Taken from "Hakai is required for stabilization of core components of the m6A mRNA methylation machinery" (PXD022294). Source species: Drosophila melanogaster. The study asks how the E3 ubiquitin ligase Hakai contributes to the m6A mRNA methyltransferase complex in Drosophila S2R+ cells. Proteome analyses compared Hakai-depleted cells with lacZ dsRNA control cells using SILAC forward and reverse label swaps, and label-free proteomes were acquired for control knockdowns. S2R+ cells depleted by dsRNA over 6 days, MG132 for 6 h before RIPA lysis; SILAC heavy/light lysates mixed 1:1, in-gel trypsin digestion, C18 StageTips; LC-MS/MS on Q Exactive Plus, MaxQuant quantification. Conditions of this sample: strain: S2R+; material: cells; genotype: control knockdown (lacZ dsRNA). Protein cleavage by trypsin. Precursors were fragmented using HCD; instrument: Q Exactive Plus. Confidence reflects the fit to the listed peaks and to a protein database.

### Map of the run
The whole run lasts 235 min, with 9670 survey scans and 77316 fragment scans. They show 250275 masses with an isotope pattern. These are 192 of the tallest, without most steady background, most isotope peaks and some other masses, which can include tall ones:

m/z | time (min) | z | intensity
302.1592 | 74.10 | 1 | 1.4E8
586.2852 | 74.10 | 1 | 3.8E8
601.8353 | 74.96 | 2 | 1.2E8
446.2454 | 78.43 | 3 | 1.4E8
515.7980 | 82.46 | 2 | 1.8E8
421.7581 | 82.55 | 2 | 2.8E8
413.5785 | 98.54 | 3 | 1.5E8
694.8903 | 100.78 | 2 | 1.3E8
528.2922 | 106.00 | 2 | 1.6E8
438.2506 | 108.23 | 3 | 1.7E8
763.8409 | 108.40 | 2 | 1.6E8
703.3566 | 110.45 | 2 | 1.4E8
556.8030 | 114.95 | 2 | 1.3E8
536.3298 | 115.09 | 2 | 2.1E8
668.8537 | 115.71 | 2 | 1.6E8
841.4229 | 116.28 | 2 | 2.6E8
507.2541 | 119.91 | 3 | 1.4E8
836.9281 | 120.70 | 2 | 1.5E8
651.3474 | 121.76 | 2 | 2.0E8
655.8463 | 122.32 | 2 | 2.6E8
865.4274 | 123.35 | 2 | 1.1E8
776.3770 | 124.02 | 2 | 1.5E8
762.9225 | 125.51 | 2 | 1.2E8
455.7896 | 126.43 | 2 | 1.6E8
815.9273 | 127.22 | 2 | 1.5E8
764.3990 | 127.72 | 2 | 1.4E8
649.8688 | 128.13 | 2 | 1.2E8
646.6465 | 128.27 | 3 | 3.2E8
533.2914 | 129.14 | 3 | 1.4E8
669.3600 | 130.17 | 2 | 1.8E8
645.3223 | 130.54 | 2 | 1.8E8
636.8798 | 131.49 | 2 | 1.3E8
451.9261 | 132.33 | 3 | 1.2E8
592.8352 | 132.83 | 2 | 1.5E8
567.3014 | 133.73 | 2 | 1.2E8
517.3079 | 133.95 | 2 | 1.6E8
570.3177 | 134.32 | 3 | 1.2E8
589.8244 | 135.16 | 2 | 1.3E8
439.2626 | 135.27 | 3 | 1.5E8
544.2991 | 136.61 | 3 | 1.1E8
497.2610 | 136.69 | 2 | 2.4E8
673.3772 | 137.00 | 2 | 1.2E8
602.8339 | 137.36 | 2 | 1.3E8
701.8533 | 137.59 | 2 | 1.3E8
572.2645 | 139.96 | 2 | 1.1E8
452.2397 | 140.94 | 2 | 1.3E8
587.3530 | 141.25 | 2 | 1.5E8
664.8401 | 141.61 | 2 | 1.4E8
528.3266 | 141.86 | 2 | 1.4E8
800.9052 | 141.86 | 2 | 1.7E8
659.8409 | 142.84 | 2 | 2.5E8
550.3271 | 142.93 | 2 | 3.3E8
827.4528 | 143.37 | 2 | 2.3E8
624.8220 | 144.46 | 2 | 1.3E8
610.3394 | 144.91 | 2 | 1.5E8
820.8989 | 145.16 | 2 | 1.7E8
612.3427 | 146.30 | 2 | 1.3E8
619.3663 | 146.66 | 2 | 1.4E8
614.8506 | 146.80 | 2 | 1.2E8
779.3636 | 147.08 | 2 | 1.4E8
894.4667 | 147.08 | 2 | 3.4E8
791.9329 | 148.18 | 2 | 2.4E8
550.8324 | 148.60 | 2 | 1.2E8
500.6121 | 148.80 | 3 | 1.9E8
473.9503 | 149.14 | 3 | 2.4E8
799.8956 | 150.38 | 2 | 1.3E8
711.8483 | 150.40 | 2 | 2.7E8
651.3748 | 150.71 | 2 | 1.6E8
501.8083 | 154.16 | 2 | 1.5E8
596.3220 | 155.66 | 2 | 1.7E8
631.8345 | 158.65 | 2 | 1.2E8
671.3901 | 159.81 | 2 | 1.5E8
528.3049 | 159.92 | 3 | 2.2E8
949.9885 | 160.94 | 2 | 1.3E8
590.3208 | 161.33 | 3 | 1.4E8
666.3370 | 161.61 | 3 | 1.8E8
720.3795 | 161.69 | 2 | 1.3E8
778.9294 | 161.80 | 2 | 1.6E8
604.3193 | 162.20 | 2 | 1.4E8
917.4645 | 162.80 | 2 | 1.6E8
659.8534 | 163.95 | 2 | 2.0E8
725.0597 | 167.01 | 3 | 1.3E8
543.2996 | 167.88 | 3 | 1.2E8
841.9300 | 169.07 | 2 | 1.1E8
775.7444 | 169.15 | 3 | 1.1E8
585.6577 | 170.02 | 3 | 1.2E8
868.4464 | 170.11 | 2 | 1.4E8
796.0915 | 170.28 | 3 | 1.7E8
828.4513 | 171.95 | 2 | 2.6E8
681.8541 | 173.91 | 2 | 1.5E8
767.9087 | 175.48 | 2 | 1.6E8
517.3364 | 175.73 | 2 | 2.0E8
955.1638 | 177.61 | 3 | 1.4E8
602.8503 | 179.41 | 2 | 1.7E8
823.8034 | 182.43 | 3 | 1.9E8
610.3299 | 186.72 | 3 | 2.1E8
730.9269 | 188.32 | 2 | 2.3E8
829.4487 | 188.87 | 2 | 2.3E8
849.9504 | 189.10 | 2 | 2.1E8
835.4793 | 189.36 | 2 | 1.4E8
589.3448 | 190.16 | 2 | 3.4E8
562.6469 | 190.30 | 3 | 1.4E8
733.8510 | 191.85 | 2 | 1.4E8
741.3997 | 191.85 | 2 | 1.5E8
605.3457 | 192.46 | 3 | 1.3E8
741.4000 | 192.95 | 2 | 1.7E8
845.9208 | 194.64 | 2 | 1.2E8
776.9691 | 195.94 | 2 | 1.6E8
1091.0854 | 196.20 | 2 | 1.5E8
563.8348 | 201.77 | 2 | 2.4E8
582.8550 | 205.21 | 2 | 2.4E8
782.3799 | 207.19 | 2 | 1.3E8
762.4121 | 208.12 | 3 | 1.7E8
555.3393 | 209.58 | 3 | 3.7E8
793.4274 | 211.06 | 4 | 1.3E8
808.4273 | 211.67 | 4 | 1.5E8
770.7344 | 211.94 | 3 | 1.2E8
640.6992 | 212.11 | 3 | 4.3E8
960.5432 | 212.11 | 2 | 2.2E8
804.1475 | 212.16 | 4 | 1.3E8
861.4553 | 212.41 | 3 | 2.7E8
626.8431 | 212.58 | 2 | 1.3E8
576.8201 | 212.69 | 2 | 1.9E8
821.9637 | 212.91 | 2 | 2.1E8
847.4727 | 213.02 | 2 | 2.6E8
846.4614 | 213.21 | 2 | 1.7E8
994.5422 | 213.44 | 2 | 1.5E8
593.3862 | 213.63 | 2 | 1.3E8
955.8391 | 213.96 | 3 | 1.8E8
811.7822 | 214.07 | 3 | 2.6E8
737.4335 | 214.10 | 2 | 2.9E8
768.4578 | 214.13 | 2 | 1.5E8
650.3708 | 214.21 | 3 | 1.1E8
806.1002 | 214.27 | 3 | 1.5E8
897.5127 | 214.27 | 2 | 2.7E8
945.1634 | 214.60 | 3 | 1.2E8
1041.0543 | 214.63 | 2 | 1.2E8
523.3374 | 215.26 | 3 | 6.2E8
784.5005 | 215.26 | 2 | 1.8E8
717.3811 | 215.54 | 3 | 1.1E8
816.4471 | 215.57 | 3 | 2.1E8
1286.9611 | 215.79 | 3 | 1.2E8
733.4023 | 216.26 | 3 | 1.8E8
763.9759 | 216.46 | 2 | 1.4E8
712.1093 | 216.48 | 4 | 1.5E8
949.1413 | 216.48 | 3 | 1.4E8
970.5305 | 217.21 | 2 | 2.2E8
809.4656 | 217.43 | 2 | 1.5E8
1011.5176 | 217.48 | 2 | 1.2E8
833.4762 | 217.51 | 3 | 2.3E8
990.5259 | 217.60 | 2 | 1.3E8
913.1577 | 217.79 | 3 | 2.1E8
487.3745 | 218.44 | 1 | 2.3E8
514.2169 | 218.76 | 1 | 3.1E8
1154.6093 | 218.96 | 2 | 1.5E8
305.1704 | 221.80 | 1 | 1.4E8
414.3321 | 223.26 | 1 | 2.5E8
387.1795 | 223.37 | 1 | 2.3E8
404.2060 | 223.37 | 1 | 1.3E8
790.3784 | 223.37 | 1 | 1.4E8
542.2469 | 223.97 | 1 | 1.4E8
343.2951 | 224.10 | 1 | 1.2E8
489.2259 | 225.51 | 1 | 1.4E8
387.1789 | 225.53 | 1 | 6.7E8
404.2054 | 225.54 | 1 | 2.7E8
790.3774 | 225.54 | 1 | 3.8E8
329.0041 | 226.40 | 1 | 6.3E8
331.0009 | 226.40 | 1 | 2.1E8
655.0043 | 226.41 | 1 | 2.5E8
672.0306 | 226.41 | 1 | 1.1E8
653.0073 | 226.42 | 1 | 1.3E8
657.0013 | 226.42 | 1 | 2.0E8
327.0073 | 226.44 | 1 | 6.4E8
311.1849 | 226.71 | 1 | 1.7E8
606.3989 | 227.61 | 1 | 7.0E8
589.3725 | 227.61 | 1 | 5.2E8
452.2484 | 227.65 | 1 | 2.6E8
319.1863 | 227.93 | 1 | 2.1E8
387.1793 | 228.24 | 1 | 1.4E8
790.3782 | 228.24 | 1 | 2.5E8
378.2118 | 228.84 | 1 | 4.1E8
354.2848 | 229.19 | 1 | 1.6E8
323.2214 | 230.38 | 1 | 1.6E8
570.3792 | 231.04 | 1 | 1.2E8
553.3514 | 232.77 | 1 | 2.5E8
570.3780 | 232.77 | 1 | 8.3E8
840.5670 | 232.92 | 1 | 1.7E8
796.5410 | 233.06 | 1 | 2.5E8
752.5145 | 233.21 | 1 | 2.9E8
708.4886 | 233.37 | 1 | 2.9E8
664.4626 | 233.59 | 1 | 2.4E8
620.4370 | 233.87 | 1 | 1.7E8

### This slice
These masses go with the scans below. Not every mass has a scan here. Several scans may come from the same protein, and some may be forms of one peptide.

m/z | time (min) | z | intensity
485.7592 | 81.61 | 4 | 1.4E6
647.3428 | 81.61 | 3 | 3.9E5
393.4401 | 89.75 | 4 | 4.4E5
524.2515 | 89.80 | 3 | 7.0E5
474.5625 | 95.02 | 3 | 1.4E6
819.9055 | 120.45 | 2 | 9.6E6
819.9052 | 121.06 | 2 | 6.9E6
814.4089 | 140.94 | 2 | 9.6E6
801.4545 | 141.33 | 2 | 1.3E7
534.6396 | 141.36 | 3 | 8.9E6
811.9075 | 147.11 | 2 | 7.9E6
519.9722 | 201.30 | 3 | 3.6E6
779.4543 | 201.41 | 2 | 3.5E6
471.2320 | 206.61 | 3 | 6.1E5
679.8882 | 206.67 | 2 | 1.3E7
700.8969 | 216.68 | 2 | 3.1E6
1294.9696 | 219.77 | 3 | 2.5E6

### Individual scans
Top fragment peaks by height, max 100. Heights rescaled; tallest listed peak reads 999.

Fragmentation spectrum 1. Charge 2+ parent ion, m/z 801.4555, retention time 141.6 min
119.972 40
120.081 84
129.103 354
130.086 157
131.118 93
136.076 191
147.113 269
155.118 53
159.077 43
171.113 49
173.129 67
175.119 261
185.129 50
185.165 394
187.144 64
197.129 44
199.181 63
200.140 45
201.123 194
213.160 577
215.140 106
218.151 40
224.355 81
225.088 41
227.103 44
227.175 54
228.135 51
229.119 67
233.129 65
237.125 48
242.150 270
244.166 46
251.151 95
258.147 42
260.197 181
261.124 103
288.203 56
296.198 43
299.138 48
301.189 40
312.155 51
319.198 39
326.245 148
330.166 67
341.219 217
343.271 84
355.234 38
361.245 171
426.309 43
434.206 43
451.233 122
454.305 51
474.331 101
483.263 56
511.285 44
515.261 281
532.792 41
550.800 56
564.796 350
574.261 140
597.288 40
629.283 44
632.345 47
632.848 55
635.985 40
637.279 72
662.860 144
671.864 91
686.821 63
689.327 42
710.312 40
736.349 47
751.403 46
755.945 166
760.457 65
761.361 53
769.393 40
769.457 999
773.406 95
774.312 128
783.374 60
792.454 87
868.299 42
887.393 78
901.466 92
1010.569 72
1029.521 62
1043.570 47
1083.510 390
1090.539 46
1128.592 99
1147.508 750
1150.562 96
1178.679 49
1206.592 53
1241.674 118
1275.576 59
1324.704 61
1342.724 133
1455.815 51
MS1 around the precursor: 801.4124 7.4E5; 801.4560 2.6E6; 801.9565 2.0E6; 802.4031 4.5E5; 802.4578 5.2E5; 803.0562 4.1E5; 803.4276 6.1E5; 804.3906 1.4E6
Likeliest peptide: M[Oxidation]IRDQIQQVLTIK
Match confidence: very high
Explained peaks: {"129.10": "y1-H2O", "130.09": "y1-NH3", "147.11": "y1", "197.13": "b2-CH4SO", "233.13": "a2", "260.20": "y2", "261.12": "b2", "341.22": "int. QVL", "361.25": "y3", "451.23": "b7++", "474.33": "y4", "515.26": "b8++", "564.80": "b9++", "662.86": "b11-H2O++", "671.86": "b11++", "769.46": "parent-CH4SO++", "773.41": "b6", "792.45": "parent-H2O++", "901.47": "b7", "1029.52": "b8", "1128.59": "b9", "1241.67": "b10", "1324.70": "b11-H2O", "1342.72": "b11", "1455.82": "b12"}

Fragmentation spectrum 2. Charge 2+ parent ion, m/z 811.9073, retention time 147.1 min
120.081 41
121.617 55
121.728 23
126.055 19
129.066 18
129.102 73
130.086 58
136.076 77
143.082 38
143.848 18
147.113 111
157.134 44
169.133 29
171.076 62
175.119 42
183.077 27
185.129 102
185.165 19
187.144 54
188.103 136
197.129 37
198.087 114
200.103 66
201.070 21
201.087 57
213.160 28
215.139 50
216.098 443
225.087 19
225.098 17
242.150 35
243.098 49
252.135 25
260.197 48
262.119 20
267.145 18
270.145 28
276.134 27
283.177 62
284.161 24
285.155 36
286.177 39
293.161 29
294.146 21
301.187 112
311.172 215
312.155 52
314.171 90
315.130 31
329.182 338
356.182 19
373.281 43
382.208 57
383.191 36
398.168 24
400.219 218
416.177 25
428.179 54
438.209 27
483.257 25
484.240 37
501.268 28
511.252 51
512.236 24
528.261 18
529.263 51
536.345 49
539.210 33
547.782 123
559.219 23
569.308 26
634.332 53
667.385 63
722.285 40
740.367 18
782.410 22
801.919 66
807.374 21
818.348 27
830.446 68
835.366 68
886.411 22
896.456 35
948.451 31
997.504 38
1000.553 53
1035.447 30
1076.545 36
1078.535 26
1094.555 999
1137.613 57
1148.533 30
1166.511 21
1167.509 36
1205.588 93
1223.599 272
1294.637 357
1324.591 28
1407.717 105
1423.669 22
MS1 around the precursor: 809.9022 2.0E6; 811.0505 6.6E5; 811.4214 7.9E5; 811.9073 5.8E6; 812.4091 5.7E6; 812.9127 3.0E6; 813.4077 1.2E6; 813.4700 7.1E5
Likeliest peptide: NTLAEPTNDMYLLK
Match confidence: very high
Explained peaks: {"129.10": "y1-H2O", "130.09": "y1-NH3", "136.08": "Imm-Y", "147.11": "y1", "157.13": "int. LA-CO", "183.08": "int. AE-H2O", "185.13": "int. LA", "187.14": "int. TL-CO", "188.10": "a2", "197.13": "int. TL-H2O", "198.09": "b2-H2O", "201.09": "int. AE", "215.14": "int. TL", "216.10": "b2", "260.20": "y2", "286.18": "int. TLA", "301.19": "a3", "311.17": "b3-H2O", "312.16": "b3-NH3", "314.17": "int. LAE", "329.18": "b3", "373.28": "y3", "382.21": "b4-H2O", "383.19": "b4-NH3", "400.22": "b4", "428.18": "int. PTND", "501.27": "a5", "511.25": "b5-H2O", "512.24": "b5-NH3", "529.26": "b5", "536.35": "y4", "547.78": "y9++", "559.22": "int. PTNDM", "667.39": "y5", "722.29": "int. PTNDMY", "782.41": "y6", "896.46": "y7", "997.50": "y8", "1076.55": "y9-H2O", "1094.56": "y9", "1205.59": "y10-H2O", "1223.60": "y10", "1294.64": "y11", "1407.72": "y12"}

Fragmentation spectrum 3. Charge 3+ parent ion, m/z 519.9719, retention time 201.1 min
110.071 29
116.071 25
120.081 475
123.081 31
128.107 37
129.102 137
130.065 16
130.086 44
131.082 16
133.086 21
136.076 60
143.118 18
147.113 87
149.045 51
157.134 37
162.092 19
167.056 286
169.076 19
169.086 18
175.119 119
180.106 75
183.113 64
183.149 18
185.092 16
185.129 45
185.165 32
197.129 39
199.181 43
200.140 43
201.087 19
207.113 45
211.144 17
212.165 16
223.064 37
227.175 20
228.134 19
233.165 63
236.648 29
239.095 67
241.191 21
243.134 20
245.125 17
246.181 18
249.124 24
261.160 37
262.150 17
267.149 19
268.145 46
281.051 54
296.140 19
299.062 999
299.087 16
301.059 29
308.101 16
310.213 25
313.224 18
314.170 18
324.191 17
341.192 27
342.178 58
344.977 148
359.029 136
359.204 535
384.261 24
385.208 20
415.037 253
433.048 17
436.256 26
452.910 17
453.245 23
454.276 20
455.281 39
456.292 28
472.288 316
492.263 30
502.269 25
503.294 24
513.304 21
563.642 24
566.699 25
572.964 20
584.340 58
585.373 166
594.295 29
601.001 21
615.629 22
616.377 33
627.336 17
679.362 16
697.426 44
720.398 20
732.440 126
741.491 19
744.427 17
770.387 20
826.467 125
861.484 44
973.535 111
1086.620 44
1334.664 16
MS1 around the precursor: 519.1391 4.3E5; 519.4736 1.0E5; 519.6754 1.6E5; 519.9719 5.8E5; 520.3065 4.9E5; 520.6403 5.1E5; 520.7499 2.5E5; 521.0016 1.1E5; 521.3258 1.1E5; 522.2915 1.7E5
Likeliest peptide: AKLAEALEFLLPSR
Match confidence: very high
Explained peaks: {"120.08": "Imm-F", "157.13": "int. LA-CO", "175.12": "y1", "180.11": "y3++", "183.11": "b2-NH3", "183.15": "int. LP-CO", "185.09": "int. PS", "185.13": "int. LA", "199.18": "int. LL-CO", "200.14": "b2", "201.09": "int. AE", "211.14": "int. LP", "227.18": "int. LL", "228.13": "y4-NH3++", "233.17": "int. FL-CO", "236.65": "y4++", "243.13": "int. LE", "245.13": "y2-NH3", "261.16": "int. FL", "262.15": "y2", "313.22": "b3", "314.17": "int. LAE", "341.19": "y3-H2O", "342.18": "y3-NH3", "359.20": "y3", "384.26": "b4", "385.21": "int. LAEA", "454.28": "y4-H2O", "472.29": "y4", "513.30": "b5", "584.34": "b6", "585.37": "y5", "697.43": "b7", "732.44": "y6", "826.47": "b8", "861.48": "y7", "973.54": "b9", "1086.62": "b10"}

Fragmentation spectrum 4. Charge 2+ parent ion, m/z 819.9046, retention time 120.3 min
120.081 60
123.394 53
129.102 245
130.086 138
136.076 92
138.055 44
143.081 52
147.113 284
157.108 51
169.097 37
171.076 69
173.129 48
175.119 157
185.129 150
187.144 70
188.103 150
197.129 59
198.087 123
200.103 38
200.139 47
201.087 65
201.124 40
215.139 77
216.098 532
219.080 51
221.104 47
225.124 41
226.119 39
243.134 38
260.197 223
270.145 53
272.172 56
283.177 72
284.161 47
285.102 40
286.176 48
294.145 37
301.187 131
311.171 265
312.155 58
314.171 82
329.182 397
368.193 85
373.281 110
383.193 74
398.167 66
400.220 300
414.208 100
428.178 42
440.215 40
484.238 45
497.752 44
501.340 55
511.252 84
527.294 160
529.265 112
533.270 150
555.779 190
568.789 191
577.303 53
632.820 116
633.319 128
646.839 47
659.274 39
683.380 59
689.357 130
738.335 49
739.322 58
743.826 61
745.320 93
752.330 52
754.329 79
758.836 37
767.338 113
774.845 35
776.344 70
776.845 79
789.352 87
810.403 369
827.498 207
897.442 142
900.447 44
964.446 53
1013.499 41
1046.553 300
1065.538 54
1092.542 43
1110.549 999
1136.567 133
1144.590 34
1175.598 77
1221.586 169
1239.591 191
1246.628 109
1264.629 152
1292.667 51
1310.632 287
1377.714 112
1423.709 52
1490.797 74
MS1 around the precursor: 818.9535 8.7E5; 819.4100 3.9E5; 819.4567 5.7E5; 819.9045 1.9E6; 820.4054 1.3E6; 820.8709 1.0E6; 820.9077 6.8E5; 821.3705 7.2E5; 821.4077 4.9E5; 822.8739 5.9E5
Relative to scan 2, the neutral mass is about 15.99 Da heavier. Shared peaks include that scan's b2, b3, b4, b5, y1, y2 and y3. Shifted by that mass, divided by the ion's charge: scan 2's y5 to 683.38, y8 to 1013.50, y9 to 1110.55, y9++ to 555.78, y10 to 1239.59.
Likeliest peptide: NTLAEPTNDM[Oxidation]YLLK
Match confidence: very high
Explained peaks: {"129.10": "y1-H2O", "130.09": "y1-NH3", "136.08": "Imm-Y", "147.11": "y1", "185.13": "int. LA", "187.14": "int. TL-CO", "188.10": "a2", "197.13": "int. TL-H2O", "198.09": "b2-H2O", "201.09": "int. AE", "215.14": "int. TL", "216.10": "b2", "260.20": "y2", "286.18": "int. TLA", "301.19": "a3", "311.17": "b3-H2O", "312.16": "b3-NH3", "314.17": "int. LAE", "329.18": "b3", "373.28": "y3", "383.19": "b4-NH3", "400.22": "b4", "428.18": "int. PTND", "511.25": "b5-H2O", "529.27": "b5", "555.78": "y9++", "683.38": "y5", "1013.50": "y8", "1046.55": "y9-CH4SO", "1092.54": "y9-H2O", "1110.55": "y9", "1175.60": "y10-CH4SO", "1221.59": "y10-H2O", "1239.59": "y10", "1246.63": "y11-CH4SO", "1310.63": "y11", "1423.71": "y12"}

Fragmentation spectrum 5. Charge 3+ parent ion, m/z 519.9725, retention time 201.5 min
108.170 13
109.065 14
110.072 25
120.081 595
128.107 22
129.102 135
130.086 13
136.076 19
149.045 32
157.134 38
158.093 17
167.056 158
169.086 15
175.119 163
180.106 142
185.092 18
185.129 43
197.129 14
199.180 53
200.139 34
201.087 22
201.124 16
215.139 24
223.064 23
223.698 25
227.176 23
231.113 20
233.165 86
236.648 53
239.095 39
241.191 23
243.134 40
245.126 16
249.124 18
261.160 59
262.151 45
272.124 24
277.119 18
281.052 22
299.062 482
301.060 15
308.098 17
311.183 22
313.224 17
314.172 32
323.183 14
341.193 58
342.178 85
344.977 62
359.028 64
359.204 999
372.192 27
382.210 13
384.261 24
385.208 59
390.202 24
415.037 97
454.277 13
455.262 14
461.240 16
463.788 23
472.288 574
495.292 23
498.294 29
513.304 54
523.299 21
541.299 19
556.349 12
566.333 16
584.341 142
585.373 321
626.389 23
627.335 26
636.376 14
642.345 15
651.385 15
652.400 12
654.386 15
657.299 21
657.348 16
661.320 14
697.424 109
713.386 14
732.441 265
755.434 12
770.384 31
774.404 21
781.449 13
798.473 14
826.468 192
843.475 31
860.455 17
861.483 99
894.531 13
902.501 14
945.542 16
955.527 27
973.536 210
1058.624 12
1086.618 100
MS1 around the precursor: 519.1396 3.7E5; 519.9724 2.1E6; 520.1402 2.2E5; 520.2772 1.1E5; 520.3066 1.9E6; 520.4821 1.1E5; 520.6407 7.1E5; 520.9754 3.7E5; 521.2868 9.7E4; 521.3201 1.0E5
Same precursor as scan 3 and at about the same time. Recurring here: scan 3's y2, y3, y3++, y4, y4++, y5, y6 and y7.
Likeliest peptide: AKLAEALEFLLPSR
Match confidence: very high
Explained peaks: {"120.08": "Imm-F", "157.13": "int. LA-CO", "158.09": "y1-NH3", "175.12": "y1", "180.11": "y3++", "185.09": "int. PS", "185.13": "int. LA", "199.18": "int. LL-CO", "200.14": "b2", "201.09": "int. AE", "215.14": "int. LE-CO", "227.18": "int. LL", "233.17": "int. FL-CO", "236.65": "y4++", "243.13": "int. LE", "245.13": "y2-NH3", "249.12": "int. EF-CO", "261.16": "int. FL", "262.15": "y2", "272.12": "int. AEA", "277.12": "int. EF", "313.22": "b3", "314.17": "int. LAE", "341.19": "y3-H2O", "342.18": "y3-NH3", "359.20": "y3", "372.19": "int. LEF-H2O", "384.26": "b4", "385.21": "int. LAEA", "390.20": "int. LEF", "454.28": "y4-H2O", "455.26": "y4-NH3", "461.24": "int. ALEF", "472.29": "y4", "495.29": "b5-H2O", "513.30": "b5", "556.35": "a6", "566.33": "b6-H2O", "584.34": "b6", "585.37": "y5", "697.42": "b7", "732.44": "y6", "798.47": "a8", "826.47": "b8", "843.48": "y7-H2O", "861.48": "y7", "945.54": "a9", "955.53": "b9-H2O", "973.54": "b9", "1058.62": "a10", "1086.62": "b10"}

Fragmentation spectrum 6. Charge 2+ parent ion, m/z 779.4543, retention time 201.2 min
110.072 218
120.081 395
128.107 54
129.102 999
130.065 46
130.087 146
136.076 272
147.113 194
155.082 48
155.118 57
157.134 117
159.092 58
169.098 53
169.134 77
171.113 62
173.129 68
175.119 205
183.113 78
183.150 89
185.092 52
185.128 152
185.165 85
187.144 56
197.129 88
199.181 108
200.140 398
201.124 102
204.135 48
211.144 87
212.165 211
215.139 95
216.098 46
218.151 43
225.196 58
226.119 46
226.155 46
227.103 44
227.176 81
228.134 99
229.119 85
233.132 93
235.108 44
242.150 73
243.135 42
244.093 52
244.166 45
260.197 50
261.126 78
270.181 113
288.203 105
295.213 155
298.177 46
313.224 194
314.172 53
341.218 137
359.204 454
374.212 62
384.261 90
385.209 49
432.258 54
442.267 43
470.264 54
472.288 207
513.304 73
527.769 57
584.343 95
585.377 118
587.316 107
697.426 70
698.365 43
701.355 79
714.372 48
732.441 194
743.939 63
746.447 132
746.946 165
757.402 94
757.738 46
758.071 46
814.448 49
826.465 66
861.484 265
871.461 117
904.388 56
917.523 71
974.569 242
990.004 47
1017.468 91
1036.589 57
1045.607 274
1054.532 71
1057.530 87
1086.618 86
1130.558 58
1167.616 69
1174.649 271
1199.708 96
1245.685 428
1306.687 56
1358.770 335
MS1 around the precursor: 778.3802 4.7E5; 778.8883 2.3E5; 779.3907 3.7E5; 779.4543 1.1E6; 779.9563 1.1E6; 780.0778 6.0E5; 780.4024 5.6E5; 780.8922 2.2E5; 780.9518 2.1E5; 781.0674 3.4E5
The same neutral mass as scan 3, at another charge and at about the same time. Recurring here: scan 3's b8, b10, y1, y3, y4, y5, y6 and y7.
Likeliest peptide: AKLAEALEFLLPSR
Match confidence: very high
Explained peaks: {"120.08": "Imm-F", "157.13": "int. LA-CO", "175.12": "y1", "183.11": "b2-NH3", "183.15": "int. LP-CO", "185.09": "int. PS", "185.13": "int. LA", "199.18": "int. LL-CO", "200.14": "b2", "211.14": "int. LP", "215.14": "int. LE-CO", "227.18": "int. LL", "243.14": "int. LE", "295.21": "b3-H2O", "298.18": "int. LPS", "313.22": "b3", "314.17": "int. LAE", "359.20": "y3", "384.26": "b4", "385.21": "int. LAEA", "442.27": "int. KLAE", "472.29": "y4", "513.30": "b5", "584.34": "b6", "585.38": "y5", "697.43": "b7", "732.44": "y6", "743.94": "y13++", "826.47": "b8", "861.48": "y7", "974.57": "y8", "1045.61": "y9", "1086.62": "b10", "1174.65": "y10", "1199.71": "b11", "1245.69": "y11", "1358.77": "y12"}

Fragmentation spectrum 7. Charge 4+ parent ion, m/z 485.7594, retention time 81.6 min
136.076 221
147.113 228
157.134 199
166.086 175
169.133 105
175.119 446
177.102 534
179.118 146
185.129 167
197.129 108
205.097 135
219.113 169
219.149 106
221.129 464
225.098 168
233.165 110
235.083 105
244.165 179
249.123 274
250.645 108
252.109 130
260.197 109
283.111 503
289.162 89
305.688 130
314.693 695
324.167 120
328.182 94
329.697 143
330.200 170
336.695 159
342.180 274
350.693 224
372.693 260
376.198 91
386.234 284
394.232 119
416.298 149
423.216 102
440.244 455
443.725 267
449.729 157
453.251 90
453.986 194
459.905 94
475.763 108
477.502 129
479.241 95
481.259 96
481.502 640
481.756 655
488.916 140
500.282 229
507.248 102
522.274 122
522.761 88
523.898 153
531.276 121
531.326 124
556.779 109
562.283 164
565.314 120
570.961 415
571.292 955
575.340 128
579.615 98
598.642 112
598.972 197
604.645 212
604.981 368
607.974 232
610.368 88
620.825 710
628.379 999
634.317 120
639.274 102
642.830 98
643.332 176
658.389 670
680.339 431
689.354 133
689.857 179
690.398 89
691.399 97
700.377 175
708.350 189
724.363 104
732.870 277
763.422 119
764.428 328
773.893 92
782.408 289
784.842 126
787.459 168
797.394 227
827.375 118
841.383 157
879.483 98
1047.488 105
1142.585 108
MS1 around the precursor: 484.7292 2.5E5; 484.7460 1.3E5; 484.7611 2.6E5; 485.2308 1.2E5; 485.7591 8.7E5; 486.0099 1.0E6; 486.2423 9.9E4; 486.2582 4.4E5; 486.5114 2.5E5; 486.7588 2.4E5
Likeliest peptide: KTFVSHVFDNHPDRLK
Match confidence: very high
Explained peaks: {"147.11": "y1", "221.13": "int. TF-CO", "225.10": "int. SH", "249.12": "int. TF", "252.11": "int. NH", "260.20": "y2", "305.69": "y5-H2O++", "314.69": "y5++", "324.17": "int. VSH", "342.18": "b6-NH3++", "350.69": "b6++", "416.30": "y3", "440.24": "y7++", "459.91": "y11+++", "481.26": "parent-H2O++++", "481.50": "parent-NH3++++", "481.76": "parent-NH3++++ 13C", "488.92": "y12+++", "522.27": "b9-H2O++", "522.76": "b9-NH3++", "531.28": "b9++", "531.33": "y4", "562.28": "y9-H2O++", "570.96": "y14+++", "571.29": "y9++", "598.64": "b15+++", "598.97": "b15+++ 13C", "604.65": "y15+++", "604.98": "y15+++ 13C", "610.37": "y5-H2O", "620.83": "y10++", "628.38": "y5", "689.35": "y11++", "689.86": "y11++ 13C", "700.38": "b6", "724.36": "y12-NH3++", "732.87": "y12++", "773.89": "y13-NH3++", "782.41": "y13++", "879.48": "y7"}

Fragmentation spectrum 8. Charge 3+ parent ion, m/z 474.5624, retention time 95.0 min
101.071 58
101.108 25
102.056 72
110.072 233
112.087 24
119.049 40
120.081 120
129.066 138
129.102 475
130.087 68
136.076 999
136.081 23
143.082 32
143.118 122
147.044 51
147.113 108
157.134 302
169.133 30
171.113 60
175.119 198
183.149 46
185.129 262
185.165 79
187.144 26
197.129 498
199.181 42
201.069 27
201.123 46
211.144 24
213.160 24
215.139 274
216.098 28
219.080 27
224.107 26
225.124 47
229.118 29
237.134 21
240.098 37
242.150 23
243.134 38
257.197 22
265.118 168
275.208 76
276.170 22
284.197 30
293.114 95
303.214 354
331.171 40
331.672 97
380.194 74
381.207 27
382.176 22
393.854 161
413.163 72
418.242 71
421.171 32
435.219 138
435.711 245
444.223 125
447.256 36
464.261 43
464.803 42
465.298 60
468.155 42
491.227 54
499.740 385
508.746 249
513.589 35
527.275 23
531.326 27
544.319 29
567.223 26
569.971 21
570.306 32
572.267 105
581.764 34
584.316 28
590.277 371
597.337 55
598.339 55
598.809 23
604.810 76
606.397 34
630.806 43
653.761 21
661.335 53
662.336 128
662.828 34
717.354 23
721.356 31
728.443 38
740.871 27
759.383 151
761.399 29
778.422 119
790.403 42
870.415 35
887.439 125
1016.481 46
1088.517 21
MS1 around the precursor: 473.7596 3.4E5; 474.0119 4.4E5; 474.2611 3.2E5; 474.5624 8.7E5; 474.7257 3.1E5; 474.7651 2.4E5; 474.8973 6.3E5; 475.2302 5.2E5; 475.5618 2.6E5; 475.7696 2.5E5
Likeliest peptide: EIYEQC[Nethylmaleimide]LDKR
Match confidence: very high
Explained peaks: {"101.07": "Imm-Q", "101.11": "Imm-K", "102.06": "a1", "112.09": "Imm-R-NH3", "136.08": "Imm-Y", "175.12": "y1", "201.12": "int. LD-CO", "215.14": "a2", "225.12": "b2-H2O", "229.12": "int. LD", "243.13": "b2", "265.12": "int. YE-CO", "293.11": "int. YE", "303.21": "y2", "380.19": "y5++", "393.85": "y8+++", "418.24": "y3", "421.17": "int. YEQ", "435.22": "y6-H2O++", "435.71": "y6-NH3++", "444.22": "y6++", "499.74": "y7-H2O++", "508.75": "y7++", "531.33": "y4", "581.76": "y8-NH3++", "590.28": "y8++", "759.38": "y5", "870.42": "y6-NH3", "887.44": "y6", "1016.48": "y7"}

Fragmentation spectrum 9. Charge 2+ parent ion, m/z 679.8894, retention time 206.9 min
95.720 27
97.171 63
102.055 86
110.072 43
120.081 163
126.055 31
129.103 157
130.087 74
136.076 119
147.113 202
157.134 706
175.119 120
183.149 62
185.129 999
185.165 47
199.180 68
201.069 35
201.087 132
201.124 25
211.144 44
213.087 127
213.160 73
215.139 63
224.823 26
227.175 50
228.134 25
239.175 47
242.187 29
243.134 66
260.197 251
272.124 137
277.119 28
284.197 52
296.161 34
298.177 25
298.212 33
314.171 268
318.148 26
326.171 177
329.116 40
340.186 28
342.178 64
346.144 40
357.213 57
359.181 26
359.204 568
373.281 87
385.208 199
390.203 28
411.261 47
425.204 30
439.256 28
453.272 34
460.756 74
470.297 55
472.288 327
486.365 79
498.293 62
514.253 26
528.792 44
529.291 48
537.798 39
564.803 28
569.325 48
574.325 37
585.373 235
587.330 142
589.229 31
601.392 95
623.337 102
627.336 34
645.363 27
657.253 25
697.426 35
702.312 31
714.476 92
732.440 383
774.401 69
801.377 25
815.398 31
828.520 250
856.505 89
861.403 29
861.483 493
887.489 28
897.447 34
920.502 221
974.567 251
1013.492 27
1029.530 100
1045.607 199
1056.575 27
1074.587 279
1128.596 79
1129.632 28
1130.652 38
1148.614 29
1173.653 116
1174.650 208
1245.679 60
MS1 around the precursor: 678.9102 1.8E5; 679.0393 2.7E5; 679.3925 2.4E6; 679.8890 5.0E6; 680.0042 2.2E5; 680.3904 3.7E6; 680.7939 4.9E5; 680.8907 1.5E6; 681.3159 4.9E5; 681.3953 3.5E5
Compared with scan 3, the neutral mass is about 199.13 Da lighter. The peaks in common include that scan's y1, y3, y4, y5, y6 and y7. Shifted by that mass: scan 3's b4 to 185.13 (b2 here), b5 to 314.17 (b3 here), b6 to 385.21 (b4 here), b7 to 498.29 (b5 here), b8 to 627.34 (b6 here).
Likeliest peptide: LAEALEFLLPSR
Match confidence: very high
Explained peaks: {"102.06": "Imm-E", "120.08": "Imm-F", "157.13": "a2", "175.12": "y1", "183.15": "int. LP-CO", "185.13": "b2", "199.18": "int. LL-CO", "201.09": "int. AE", "211.14": "int. LP", "215.14": "int. LE-CO", "227.18": "int. LL", "243.13": "int. LE", "272.12": "int. AEA", "277.12": "int. EF", "296.16": "b3-H2O", "298.18": "int. LPS", "314.17": "b3", "342.18": "y3-NH3", "357.21": "a4", "359.20": "y3", "385.21": "b4", "390.20": "int. LEF", "411.26": "int. LLPS", "470.30": "a5", "472.29": "y4", "498.29": "b5", "585.37": "y5", "627.34": "b6", "732.44": "y6", "774.40": "b7", "861.48": "y7", "887.49": "b8", "974.57": "y8", "1045.61": "y9", "1174.65": "y10", "1245.68": "y11"}

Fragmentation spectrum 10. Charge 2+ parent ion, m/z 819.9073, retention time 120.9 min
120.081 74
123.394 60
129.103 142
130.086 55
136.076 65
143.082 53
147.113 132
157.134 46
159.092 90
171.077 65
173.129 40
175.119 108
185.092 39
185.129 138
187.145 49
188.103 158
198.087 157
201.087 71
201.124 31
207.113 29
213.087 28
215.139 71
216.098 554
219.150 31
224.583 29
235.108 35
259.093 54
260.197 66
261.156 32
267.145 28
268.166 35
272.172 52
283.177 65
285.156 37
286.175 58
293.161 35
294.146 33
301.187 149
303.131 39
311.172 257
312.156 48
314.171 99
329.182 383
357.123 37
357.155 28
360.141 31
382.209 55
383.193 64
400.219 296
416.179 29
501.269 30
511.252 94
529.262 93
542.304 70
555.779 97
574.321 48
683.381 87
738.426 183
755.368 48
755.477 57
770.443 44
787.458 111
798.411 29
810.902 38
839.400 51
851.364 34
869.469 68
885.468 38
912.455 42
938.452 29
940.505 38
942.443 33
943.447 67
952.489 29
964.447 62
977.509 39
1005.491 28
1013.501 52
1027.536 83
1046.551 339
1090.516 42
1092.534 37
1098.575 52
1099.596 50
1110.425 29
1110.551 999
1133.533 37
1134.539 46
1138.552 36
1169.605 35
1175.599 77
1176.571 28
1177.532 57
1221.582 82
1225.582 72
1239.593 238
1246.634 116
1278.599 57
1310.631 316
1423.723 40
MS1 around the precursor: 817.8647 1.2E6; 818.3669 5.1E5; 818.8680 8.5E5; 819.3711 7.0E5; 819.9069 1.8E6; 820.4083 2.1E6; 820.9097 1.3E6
Same precursor as scan 4. Shared peaks include scan 4's y2, y5, y8, y9, y9++, y10, y11 and y12.
Likeliest peptide: NTLAEPTNDM[Oxidation]YLLK
Match confidence: very high
Explained peaks: {"129.10": "y1-H2O", "130.09": "y1-NH3", "136.08": "Imm-Y", "147.11": "y1", "157.13": "int. LA-CO", "185.13": "int. LA", "187.15": "int. TL-CO", "188.10": "a2", "198.09": "b2-H2O", "201.09": "int. AE", "215.14": "int. TL", "216.10": "b2", "260.20": "y2", "268.17": "int. TLA-H2O", "286.18": "int. TLA", "301.19": "a3", "311.17": "b3-H2O", "312.16": "b3-NH3", "314.17": "int. LAE", "329.18": "b3", "382.21": "b4-H2O", "383.19": "b4-NH3", "400.22": "b4", "501.27": "a5", "511.25": "b5-H2O", "529.26": "b5", "555.78": "y9++", "683.38": "y5", "798.41": "y6", "810.90": "parent-H2O++", "912.46": "y7", "1013.50": "y8", "1046.55": "y9-CH4SO", "1092.53": "y9-H2O", "1110.55": "y9", "1175.60": "y10-CH4SO", "1221.58": "y10-H2O", "1239.59": "y10", "1246.63": "y11-CH4SO", "1310.63": "y11", "1423.72": "y12"}

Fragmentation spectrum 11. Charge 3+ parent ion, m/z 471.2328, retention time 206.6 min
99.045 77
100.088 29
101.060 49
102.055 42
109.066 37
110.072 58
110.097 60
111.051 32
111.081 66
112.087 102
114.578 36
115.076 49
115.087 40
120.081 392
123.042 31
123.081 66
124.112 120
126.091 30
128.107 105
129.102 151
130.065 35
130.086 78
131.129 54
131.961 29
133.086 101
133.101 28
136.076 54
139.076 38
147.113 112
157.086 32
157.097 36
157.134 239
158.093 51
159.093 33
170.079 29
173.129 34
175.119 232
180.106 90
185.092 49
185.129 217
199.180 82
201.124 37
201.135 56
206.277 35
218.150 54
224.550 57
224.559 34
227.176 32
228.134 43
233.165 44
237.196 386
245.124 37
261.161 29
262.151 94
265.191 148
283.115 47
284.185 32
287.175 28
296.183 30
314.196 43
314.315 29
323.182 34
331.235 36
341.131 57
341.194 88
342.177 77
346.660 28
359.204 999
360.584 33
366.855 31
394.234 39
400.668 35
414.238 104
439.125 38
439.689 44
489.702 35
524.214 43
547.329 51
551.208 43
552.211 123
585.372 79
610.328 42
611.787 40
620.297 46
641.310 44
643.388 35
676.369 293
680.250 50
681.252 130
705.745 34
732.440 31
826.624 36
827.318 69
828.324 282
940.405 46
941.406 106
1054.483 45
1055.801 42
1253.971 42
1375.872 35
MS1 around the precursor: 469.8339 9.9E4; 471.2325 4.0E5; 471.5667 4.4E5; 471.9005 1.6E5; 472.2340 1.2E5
Against scan 9, the neutral mass is about 52.91 Da heavier. The peaks in common include scan 9's b2, y1, y3, y5 and y6. Moved by the same mass: that scan's b5 to 551.21, b6 to 680.25, b7 to 827.32, b8 to 940.41.
Likeliest peptide: LAEALEFLLPSR with an iron(III) ion in place of three protons (+52.911 Da); the site is not settled
Match confidence: high
Explained peaks: {"102.06": "Imm-E", "112.09": "Imm-R-NH3", "120.08": "Imm-F", "157.13": "a2", "158.09": "y1-NH3", "175.12": "y1", "180.11": "y3++", "185.13": "b2", "228.13": "y4-NH3++", "245.12": "y2-NH3", "262.15": "y2", "284.19": "y5-H2O++", "341.19": "y3-H2O", "342.18": "y3-NH3", "359.20": "y3", "551.21": "b5", "585.37": "y5", "680.25": "b6", "732.44": "y6", "827.32": "b7", "940.41": "b8"}

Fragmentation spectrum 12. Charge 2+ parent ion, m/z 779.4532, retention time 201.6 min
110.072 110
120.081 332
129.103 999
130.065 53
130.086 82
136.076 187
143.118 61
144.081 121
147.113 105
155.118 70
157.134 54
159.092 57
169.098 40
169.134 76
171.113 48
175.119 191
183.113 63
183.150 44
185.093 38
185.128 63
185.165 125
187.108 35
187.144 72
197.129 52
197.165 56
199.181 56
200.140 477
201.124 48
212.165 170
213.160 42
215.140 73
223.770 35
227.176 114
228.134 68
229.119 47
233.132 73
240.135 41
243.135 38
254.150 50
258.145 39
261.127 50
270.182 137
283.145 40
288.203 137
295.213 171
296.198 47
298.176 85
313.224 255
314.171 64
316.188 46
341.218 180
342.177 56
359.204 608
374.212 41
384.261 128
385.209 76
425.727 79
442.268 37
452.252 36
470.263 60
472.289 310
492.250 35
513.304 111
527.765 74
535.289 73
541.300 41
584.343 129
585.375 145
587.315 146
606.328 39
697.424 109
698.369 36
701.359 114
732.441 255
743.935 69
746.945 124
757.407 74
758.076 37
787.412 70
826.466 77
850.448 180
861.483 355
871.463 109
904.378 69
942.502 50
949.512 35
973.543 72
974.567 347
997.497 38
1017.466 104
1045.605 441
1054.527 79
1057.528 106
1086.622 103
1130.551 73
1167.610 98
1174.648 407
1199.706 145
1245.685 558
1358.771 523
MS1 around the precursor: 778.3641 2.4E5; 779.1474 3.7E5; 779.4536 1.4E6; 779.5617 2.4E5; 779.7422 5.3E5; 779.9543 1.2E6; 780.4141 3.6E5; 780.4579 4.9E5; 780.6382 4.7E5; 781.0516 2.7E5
Same neutral mass as scan 3, in a different charge state. The peaks in common include that scan's b9, b10, y1, y3, y4, y5, y6 and y7.
Likeliest peptide: AKLAEALEFLLPSR
Match confidence: very high
Explained peaks: {"120.08": "Imm-F", "157.13": "int. LA-CO", "175.12": "y1", "183.11": "b2-NH3", "185.09": "int. PS", "185.13": "int. LA", "199.18": "int. LL-CO", "200.14": "b2", "215.14": "int. LE-CO", "227.18": "int. LL", "243.14": "int. LE", "295.21": "b3-H2O", "296.20": "b3-NH3", "298.18": "int. LPS", "313.22": "b3", "314.17": "int. LAE", "342.18": "y3-NH3", "359.20": "y3", "384.26": "b4", "385.21": "int. LAEA", "442.27": "int. KLAE", "472.29": "y4", "513.30": "b5", "584.34": "b6", "585.38": "y5", "697.42": "b7", "732.44": "y6", "743.94": "y13++", "826.47": "b8", "861.48": "y7", "973.54": "b9", "974.57": "y8", "1045.61": "y9", "1086.62": "b10", "1174.65": "y10", "1199.71": "b11", "1245.69": "y11", "1358.77": "y12"}

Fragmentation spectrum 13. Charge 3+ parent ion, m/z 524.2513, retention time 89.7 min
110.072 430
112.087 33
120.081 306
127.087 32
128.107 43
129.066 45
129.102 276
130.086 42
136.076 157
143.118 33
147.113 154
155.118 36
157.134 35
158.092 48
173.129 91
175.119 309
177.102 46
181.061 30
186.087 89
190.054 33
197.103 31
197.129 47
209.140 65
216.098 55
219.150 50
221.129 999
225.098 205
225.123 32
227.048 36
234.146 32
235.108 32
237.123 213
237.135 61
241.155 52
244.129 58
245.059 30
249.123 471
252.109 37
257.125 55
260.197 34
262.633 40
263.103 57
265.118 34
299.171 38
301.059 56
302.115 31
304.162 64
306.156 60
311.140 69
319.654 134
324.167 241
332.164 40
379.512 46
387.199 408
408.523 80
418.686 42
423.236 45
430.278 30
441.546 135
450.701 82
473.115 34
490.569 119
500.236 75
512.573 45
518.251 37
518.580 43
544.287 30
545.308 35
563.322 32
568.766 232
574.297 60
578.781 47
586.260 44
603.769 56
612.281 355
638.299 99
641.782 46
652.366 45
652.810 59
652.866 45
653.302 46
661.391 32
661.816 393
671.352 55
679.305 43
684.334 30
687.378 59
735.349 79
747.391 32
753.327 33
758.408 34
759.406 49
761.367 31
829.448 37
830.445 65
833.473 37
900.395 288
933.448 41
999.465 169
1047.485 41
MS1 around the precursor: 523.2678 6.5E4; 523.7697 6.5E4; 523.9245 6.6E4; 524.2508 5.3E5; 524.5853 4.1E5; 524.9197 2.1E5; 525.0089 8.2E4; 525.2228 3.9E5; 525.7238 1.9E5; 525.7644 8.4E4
Likeliest peptide: TFVSHVFDNHPDR
Match confidence: very high
Explained peaks: {"110.07": "Imm-H", "112.09": "Imm-R-NH3", "120.08": "Imm-F", "158.09": "y1-NH3", "175.12": "y1", "197.10": "int. SH-CO", "209.14": "int. HV-CO", "221.13": "a2", "225.10": "int. SH", "235.11": "int. FD-CO", "237.14": "int. HV", "249.12": "b2", "252.11": "int. NH", "262.63": "y4++", "263.10": "int. FD", "306.16": "int. VSH-H2O", "311.14": "y5-NH3++", "319.65": "y5++", "324.17": "int. VSH", "387.20": "y3", "408.52": "y10+++", "423.24": "int. VSHV", "441.55": "y11+++", "450.70": "y7++", "490.57": "y12+++", "500.24": "y8++", "518.25": "parent-H2O+++", "518.58": "parent-NH3+++", "568.77": "y9++", "603.77": "y10-NH3++", "612.28": "y10++", "638.30": "y5", "652.81": "y11-H2O++", "653.30": "y11-NH3++", "661.82": "y11++", "671.35": "b6", "735.35": "y12++", "753.33": "y6", "900.40": "y7", "933.45": "b8", "999.47": "y8", "1047.49": "b9"}

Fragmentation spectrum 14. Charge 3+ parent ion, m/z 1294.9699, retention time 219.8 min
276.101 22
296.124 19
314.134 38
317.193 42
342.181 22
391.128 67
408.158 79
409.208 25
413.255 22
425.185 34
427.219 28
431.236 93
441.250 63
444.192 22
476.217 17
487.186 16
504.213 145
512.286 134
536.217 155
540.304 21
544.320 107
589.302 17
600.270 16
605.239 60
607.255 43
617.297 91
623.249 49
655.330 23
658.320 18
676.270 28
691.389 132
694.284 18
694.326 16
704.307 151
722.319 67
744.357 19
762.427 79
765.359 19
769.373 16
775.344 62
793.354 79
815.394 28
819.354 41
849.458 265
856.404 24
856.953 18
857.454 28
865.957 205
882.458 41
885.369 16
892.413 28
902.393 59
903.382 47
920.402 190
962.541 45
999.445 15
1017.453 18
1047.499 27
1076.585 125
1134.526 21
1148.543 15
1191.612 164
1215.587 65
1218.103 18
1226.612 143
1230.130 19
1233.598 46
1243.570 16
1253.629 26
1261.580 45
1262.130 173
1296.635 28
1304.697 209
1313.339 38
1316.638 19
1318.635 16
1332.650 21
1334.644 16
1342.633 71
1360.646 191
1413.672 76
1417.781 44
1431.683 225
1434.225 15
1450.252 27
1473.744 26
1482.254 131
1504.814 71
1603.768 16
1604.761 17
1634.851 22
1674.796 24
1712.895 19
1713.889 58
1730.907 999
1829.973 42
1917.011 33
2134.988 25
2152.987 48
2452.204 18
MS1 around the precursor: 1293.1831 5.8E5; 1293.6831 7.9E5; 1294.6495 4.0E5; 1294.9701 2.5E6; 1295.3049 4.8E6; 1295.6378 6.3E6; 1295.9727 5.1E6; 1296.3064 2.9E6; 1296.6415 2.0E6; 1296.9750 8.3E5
Likeliest peptide: NM[Oxidation]ELLSDTPPFVAPYM[Oxidation]QSVPESIIDNISAFLNAAR
Match confidence: very high
Explained peaks: {"276.10": "int. M[Oxidation]Q", "296.12": "int. DTP-H2O", "314.13": "int. DTP", "317.19": "y3", "342.18": "int. PPF", "391.13": "b3", "408.16": "int. PYM[Oxidation]", "427.22": "int. PESI", "431.24": "y4", "441.25": "int. PPFV", "476.22": "a4", "487.19": "b4-NH3", "504.21": "b4", "512.29": "int. PPFVA", "536.22": "int. PYM[Oxidation]Q", "540.30": "int. PESII", "544.32": "y5", "589.30": "a5", "600.27": "b5-NH3", "617.30": "b5", "623.25": "int. PYM[Oxidation]QS", "655.33": "int. PESIID", "691.39": "y6", "722.32": "int. PYM[Oxidation]QSV", "762.43": "y7", "819.35": "b7", "849.46": "y8", "856.40": "b8-CH4SO", "856.95": "y16-H2O++", "857.45": "y16-H2O++ 13C", "865.96": "y16++", "892.41": "a8", "902.39": "b8-H2O", "903.38": "b8-NH3", "920.40": "b8", "962.54": "y9", "999.45": "b9-H2O", "1017.45": "b9", "1076.59": "y10", "1191.61": "y11", "1218.10": "y22-NH3++", "1226.61": "y22++", "1230.13": "y23-CH4SO++", "1243.57": "b11-H2O", "1253.63": "y23-NH3++", "1261.58": "b11", "1262.13": "y23++", "1304.70": "y12", "1332.65": "a12", "1342.63": "b12-H2O", "1360.65": "b12", "1413.67": "b13-H2O", "1417.78": "y13", "1431.68": "b13", "1450.25": "y27-CH4SO++", "1473.74": "y27-NH3++", "1482.25": "y27++", "1504.81": "y14", "1712.90": "y16-H2O", "1713.89": "y16-NH3", "1730.91": "y16", "1829.97": "y17", "1917.01": "y18", "2134.99": "b19-H2O", "2152.99": "b19", "2452.20": "y22"}

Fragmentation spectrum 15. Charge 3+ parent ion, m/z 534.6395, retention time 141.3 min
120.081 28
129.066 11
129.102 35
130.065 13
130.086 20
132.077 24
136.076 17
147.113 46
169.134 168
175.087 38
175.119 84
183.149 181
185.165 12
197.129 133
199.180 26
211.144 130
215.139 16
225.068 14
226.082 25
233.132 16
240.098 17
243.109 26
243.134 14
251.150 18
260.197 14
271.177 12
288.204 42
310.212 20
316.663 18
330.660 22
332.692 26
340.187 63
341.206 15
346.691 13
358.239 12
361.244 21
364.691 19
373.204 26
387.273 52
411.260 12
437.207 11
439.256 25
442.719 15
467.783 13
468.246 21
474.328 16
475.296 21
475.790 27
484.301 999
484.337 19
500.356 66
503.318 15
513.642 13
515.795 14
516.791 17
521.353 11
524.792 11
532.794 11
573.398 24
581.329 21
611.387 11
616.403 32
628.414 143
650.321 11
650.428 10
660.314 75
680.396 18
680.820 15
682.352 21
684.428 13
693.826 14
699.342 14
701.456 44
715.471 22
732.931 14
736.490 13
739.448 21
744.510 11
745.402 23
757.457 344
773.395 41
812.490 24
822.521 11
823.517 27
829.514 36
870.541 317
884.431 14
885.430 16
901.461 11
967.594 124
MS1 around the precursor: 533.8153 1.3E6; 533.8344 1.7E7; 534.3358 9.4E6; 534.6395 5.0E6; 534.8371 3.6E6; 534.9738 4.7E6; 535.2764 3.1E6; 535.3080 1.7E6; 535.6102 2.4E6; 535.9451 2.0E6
Same neutral mass as scan 1, in a different charge state and at about the same time. Recurring here: that scan's b6, b7, y1, y2, y3 and y4.
Likeliest peptide: M[Oxidation]IRDQIQQVLTIK
Match confidence: high
Explained peaks: {"129.10": "y1-H2O", "130.09": "y1-NH3", "147.11": "y1", "197.13": "b2-CH4SO", "233.13": "a2", "260.20": "y2", "330.66": "b5++", "361.24": "y3", "442.72": "b7-NH3++", "474.33": "y4", "573.40": "y5", "660.31": "b5", "684.43": "y6-NH3", "701.46": "y6", "745.40": "a6", "773.40": "b6", "812.49": "y7-NH3", "829.51": "y7", "884.43": "b7-NH3", "901.46": "b7"}

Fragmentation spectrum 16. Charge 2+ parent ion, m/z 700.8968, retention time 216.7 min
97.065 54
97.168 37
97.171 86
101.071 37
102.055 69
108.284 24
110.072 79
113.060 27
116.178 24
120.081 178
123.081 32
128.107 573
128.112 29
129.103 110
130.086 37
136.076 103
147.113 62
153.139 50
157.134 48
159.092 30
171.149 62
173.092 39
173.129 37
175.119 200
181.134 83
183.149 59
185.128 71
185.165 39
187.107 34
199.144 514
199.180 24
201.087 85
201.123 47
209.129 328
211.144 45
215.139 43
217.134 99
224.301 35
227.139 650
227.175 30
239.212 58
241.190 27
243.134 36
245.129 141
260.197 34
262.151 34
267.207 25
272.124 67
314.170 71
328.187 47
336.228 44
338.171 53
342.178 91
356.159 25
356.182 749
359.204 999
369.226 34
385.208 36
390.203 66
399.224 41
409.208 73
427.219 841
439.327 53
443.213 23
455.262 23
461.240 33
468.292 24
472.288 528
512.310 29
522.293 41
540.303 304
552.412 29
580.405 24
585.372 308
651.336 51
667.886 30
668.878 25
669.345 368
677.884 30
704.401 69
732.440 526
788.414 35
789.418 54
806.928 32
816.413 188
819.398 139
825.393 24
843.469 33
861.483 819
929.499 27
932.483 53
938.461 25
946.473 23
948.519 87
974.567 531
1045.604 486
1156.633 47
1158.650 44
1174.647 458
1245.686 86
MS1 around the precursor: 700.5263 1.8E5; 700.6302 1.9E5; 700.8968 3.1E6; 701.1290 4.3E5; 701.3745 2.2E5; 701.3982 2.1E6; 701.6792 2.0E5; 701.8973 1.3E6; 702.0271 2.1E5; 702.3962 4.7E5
Against scan 9, the neutral mass is about 42.01 Da heavier. Shared peaks include that scan's y4, y5, y6, y7, y8, y9, y10 and y11. Shifted by that mass: scan 9's b2 to 227.14, b3 to 356.18, b4 to 427.22, b5 to 540.30, b6 to 669.35.
Likeliest peptide: [Acetyl]-LAEALEFLLPSR
Match confidence: moderate
Explained peaks: {"102.06": "Imm-E", "120.08": "Imm-F", "128.11": "a1", "157.13": "int. AL-CO", "173.09": "int. AE-CO", "175.12": "y1", "183.15": "int. LP-CO", "185.13": "int. AL", "199.14": "a2", "199.18": "int. LL-CO", "201.09": "int. AE", "209.13": "b2-H2O", "211.14": "int. LP", "215.14": "int. LE-CO", "227.14": "b2", "227.18": "int. LL", "243.13": "int. LE", "262.15": "y2", "272.12": "int. AEA", "314.17": "int. EAL", "328.19": "a3", "338.17": "b3-H2O", "342.18": "y3-NH3", "356.18": "b3", "359.20": "y3", "385.21": "int. AEAL", "390.20": "int. LEF", "399.22": "a4", "409.21": "b4-H2O", "427.22": "b4", "443.21": "int. EALE", "455.26": "y4-NH3", "461.24": "int. ALEF", "472.29": "y4", "512.31": "a5", "522.29": "b5-H2O", "540.30": "b5", "585.37": "y5", "651.34": "b6-H2O", "669.35": "b6", "732.44": "y6", "788.41": "a7", "816.41": "b7", "843.47": "y7-H2O", "861.48": "y7", "929.50": "b8", "974.57": "y8", "1045.60": "y9", "1156.63": "y10-H2O", "1174.65": "y10", "1245.69": "y11"}

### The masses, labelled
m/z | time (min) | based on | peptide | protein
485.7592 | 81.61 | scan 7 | KTFVSHVFDNHPDRLK | Ube4A
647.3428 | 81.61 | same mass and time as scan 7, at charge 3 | KTFVSHVFDNHPDRLK | Ube4A
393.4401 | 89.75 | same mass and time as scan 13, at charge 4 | TFVSHVFDNHPDR | Ube4A
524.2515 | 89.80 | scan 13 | TFVSHVFDNHPDR | Ube4A
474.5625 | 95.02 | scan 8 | EIYEQC[Nethylmaleimide]LDKR | Ube4A
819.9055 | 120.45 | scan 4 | NTLAEPTNDM[Oxidation]YLLK | Ube4A
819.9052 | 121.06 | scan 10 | NTLAEPTNDM[Oxidation]YLLK | Ube4A
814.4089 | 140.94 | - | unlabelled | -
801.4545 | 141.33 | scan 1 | M[Oxidation]IRDQIQQVLTIK | Ube4A
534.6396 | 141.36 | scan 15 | M[Oxidation]IRDQIQQVLTIK | Ube4A
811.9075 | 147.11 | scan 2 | NTLAEPTNDMYLLK | Ube4A
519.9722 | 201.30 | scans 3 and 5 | AKLAEALEFLLPSR | Ube4A
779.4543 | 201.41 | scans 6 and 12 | AKLAEALEFLLPSR | Ube4A
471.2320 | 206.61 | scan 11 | LAEALEFLLPSR with an iron(III) ion in place of three protons (+52.911 Da) (unlocalised) | Ube4A
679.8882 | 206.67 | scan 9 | LAEALEFLLPSR | Ube4A
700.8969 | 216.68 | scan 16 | [Acetyl]-LAEALEFLLPSR (uncertain) | Ube4A, if the peptide is right
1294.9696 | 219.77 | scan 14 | NM[Oxidation]ELLSDTPPFVAPYM[Oxidation]QSVPESIIDNISAFLNAAR | Ube4A

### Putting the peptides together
- Scans 1, 2, 3, 4, 5, 6, 7, 8, 9, 10, 11, 12, 13, 14 and 15: 8 peptides of Ubiquitin conjugation factor E4 A (Ube4A, Q9U4F8). These scans cover residues 475-501, 519-528, 537-571, 610-623 and 630-645 of its 993 residues. Scan 16 may belong here too.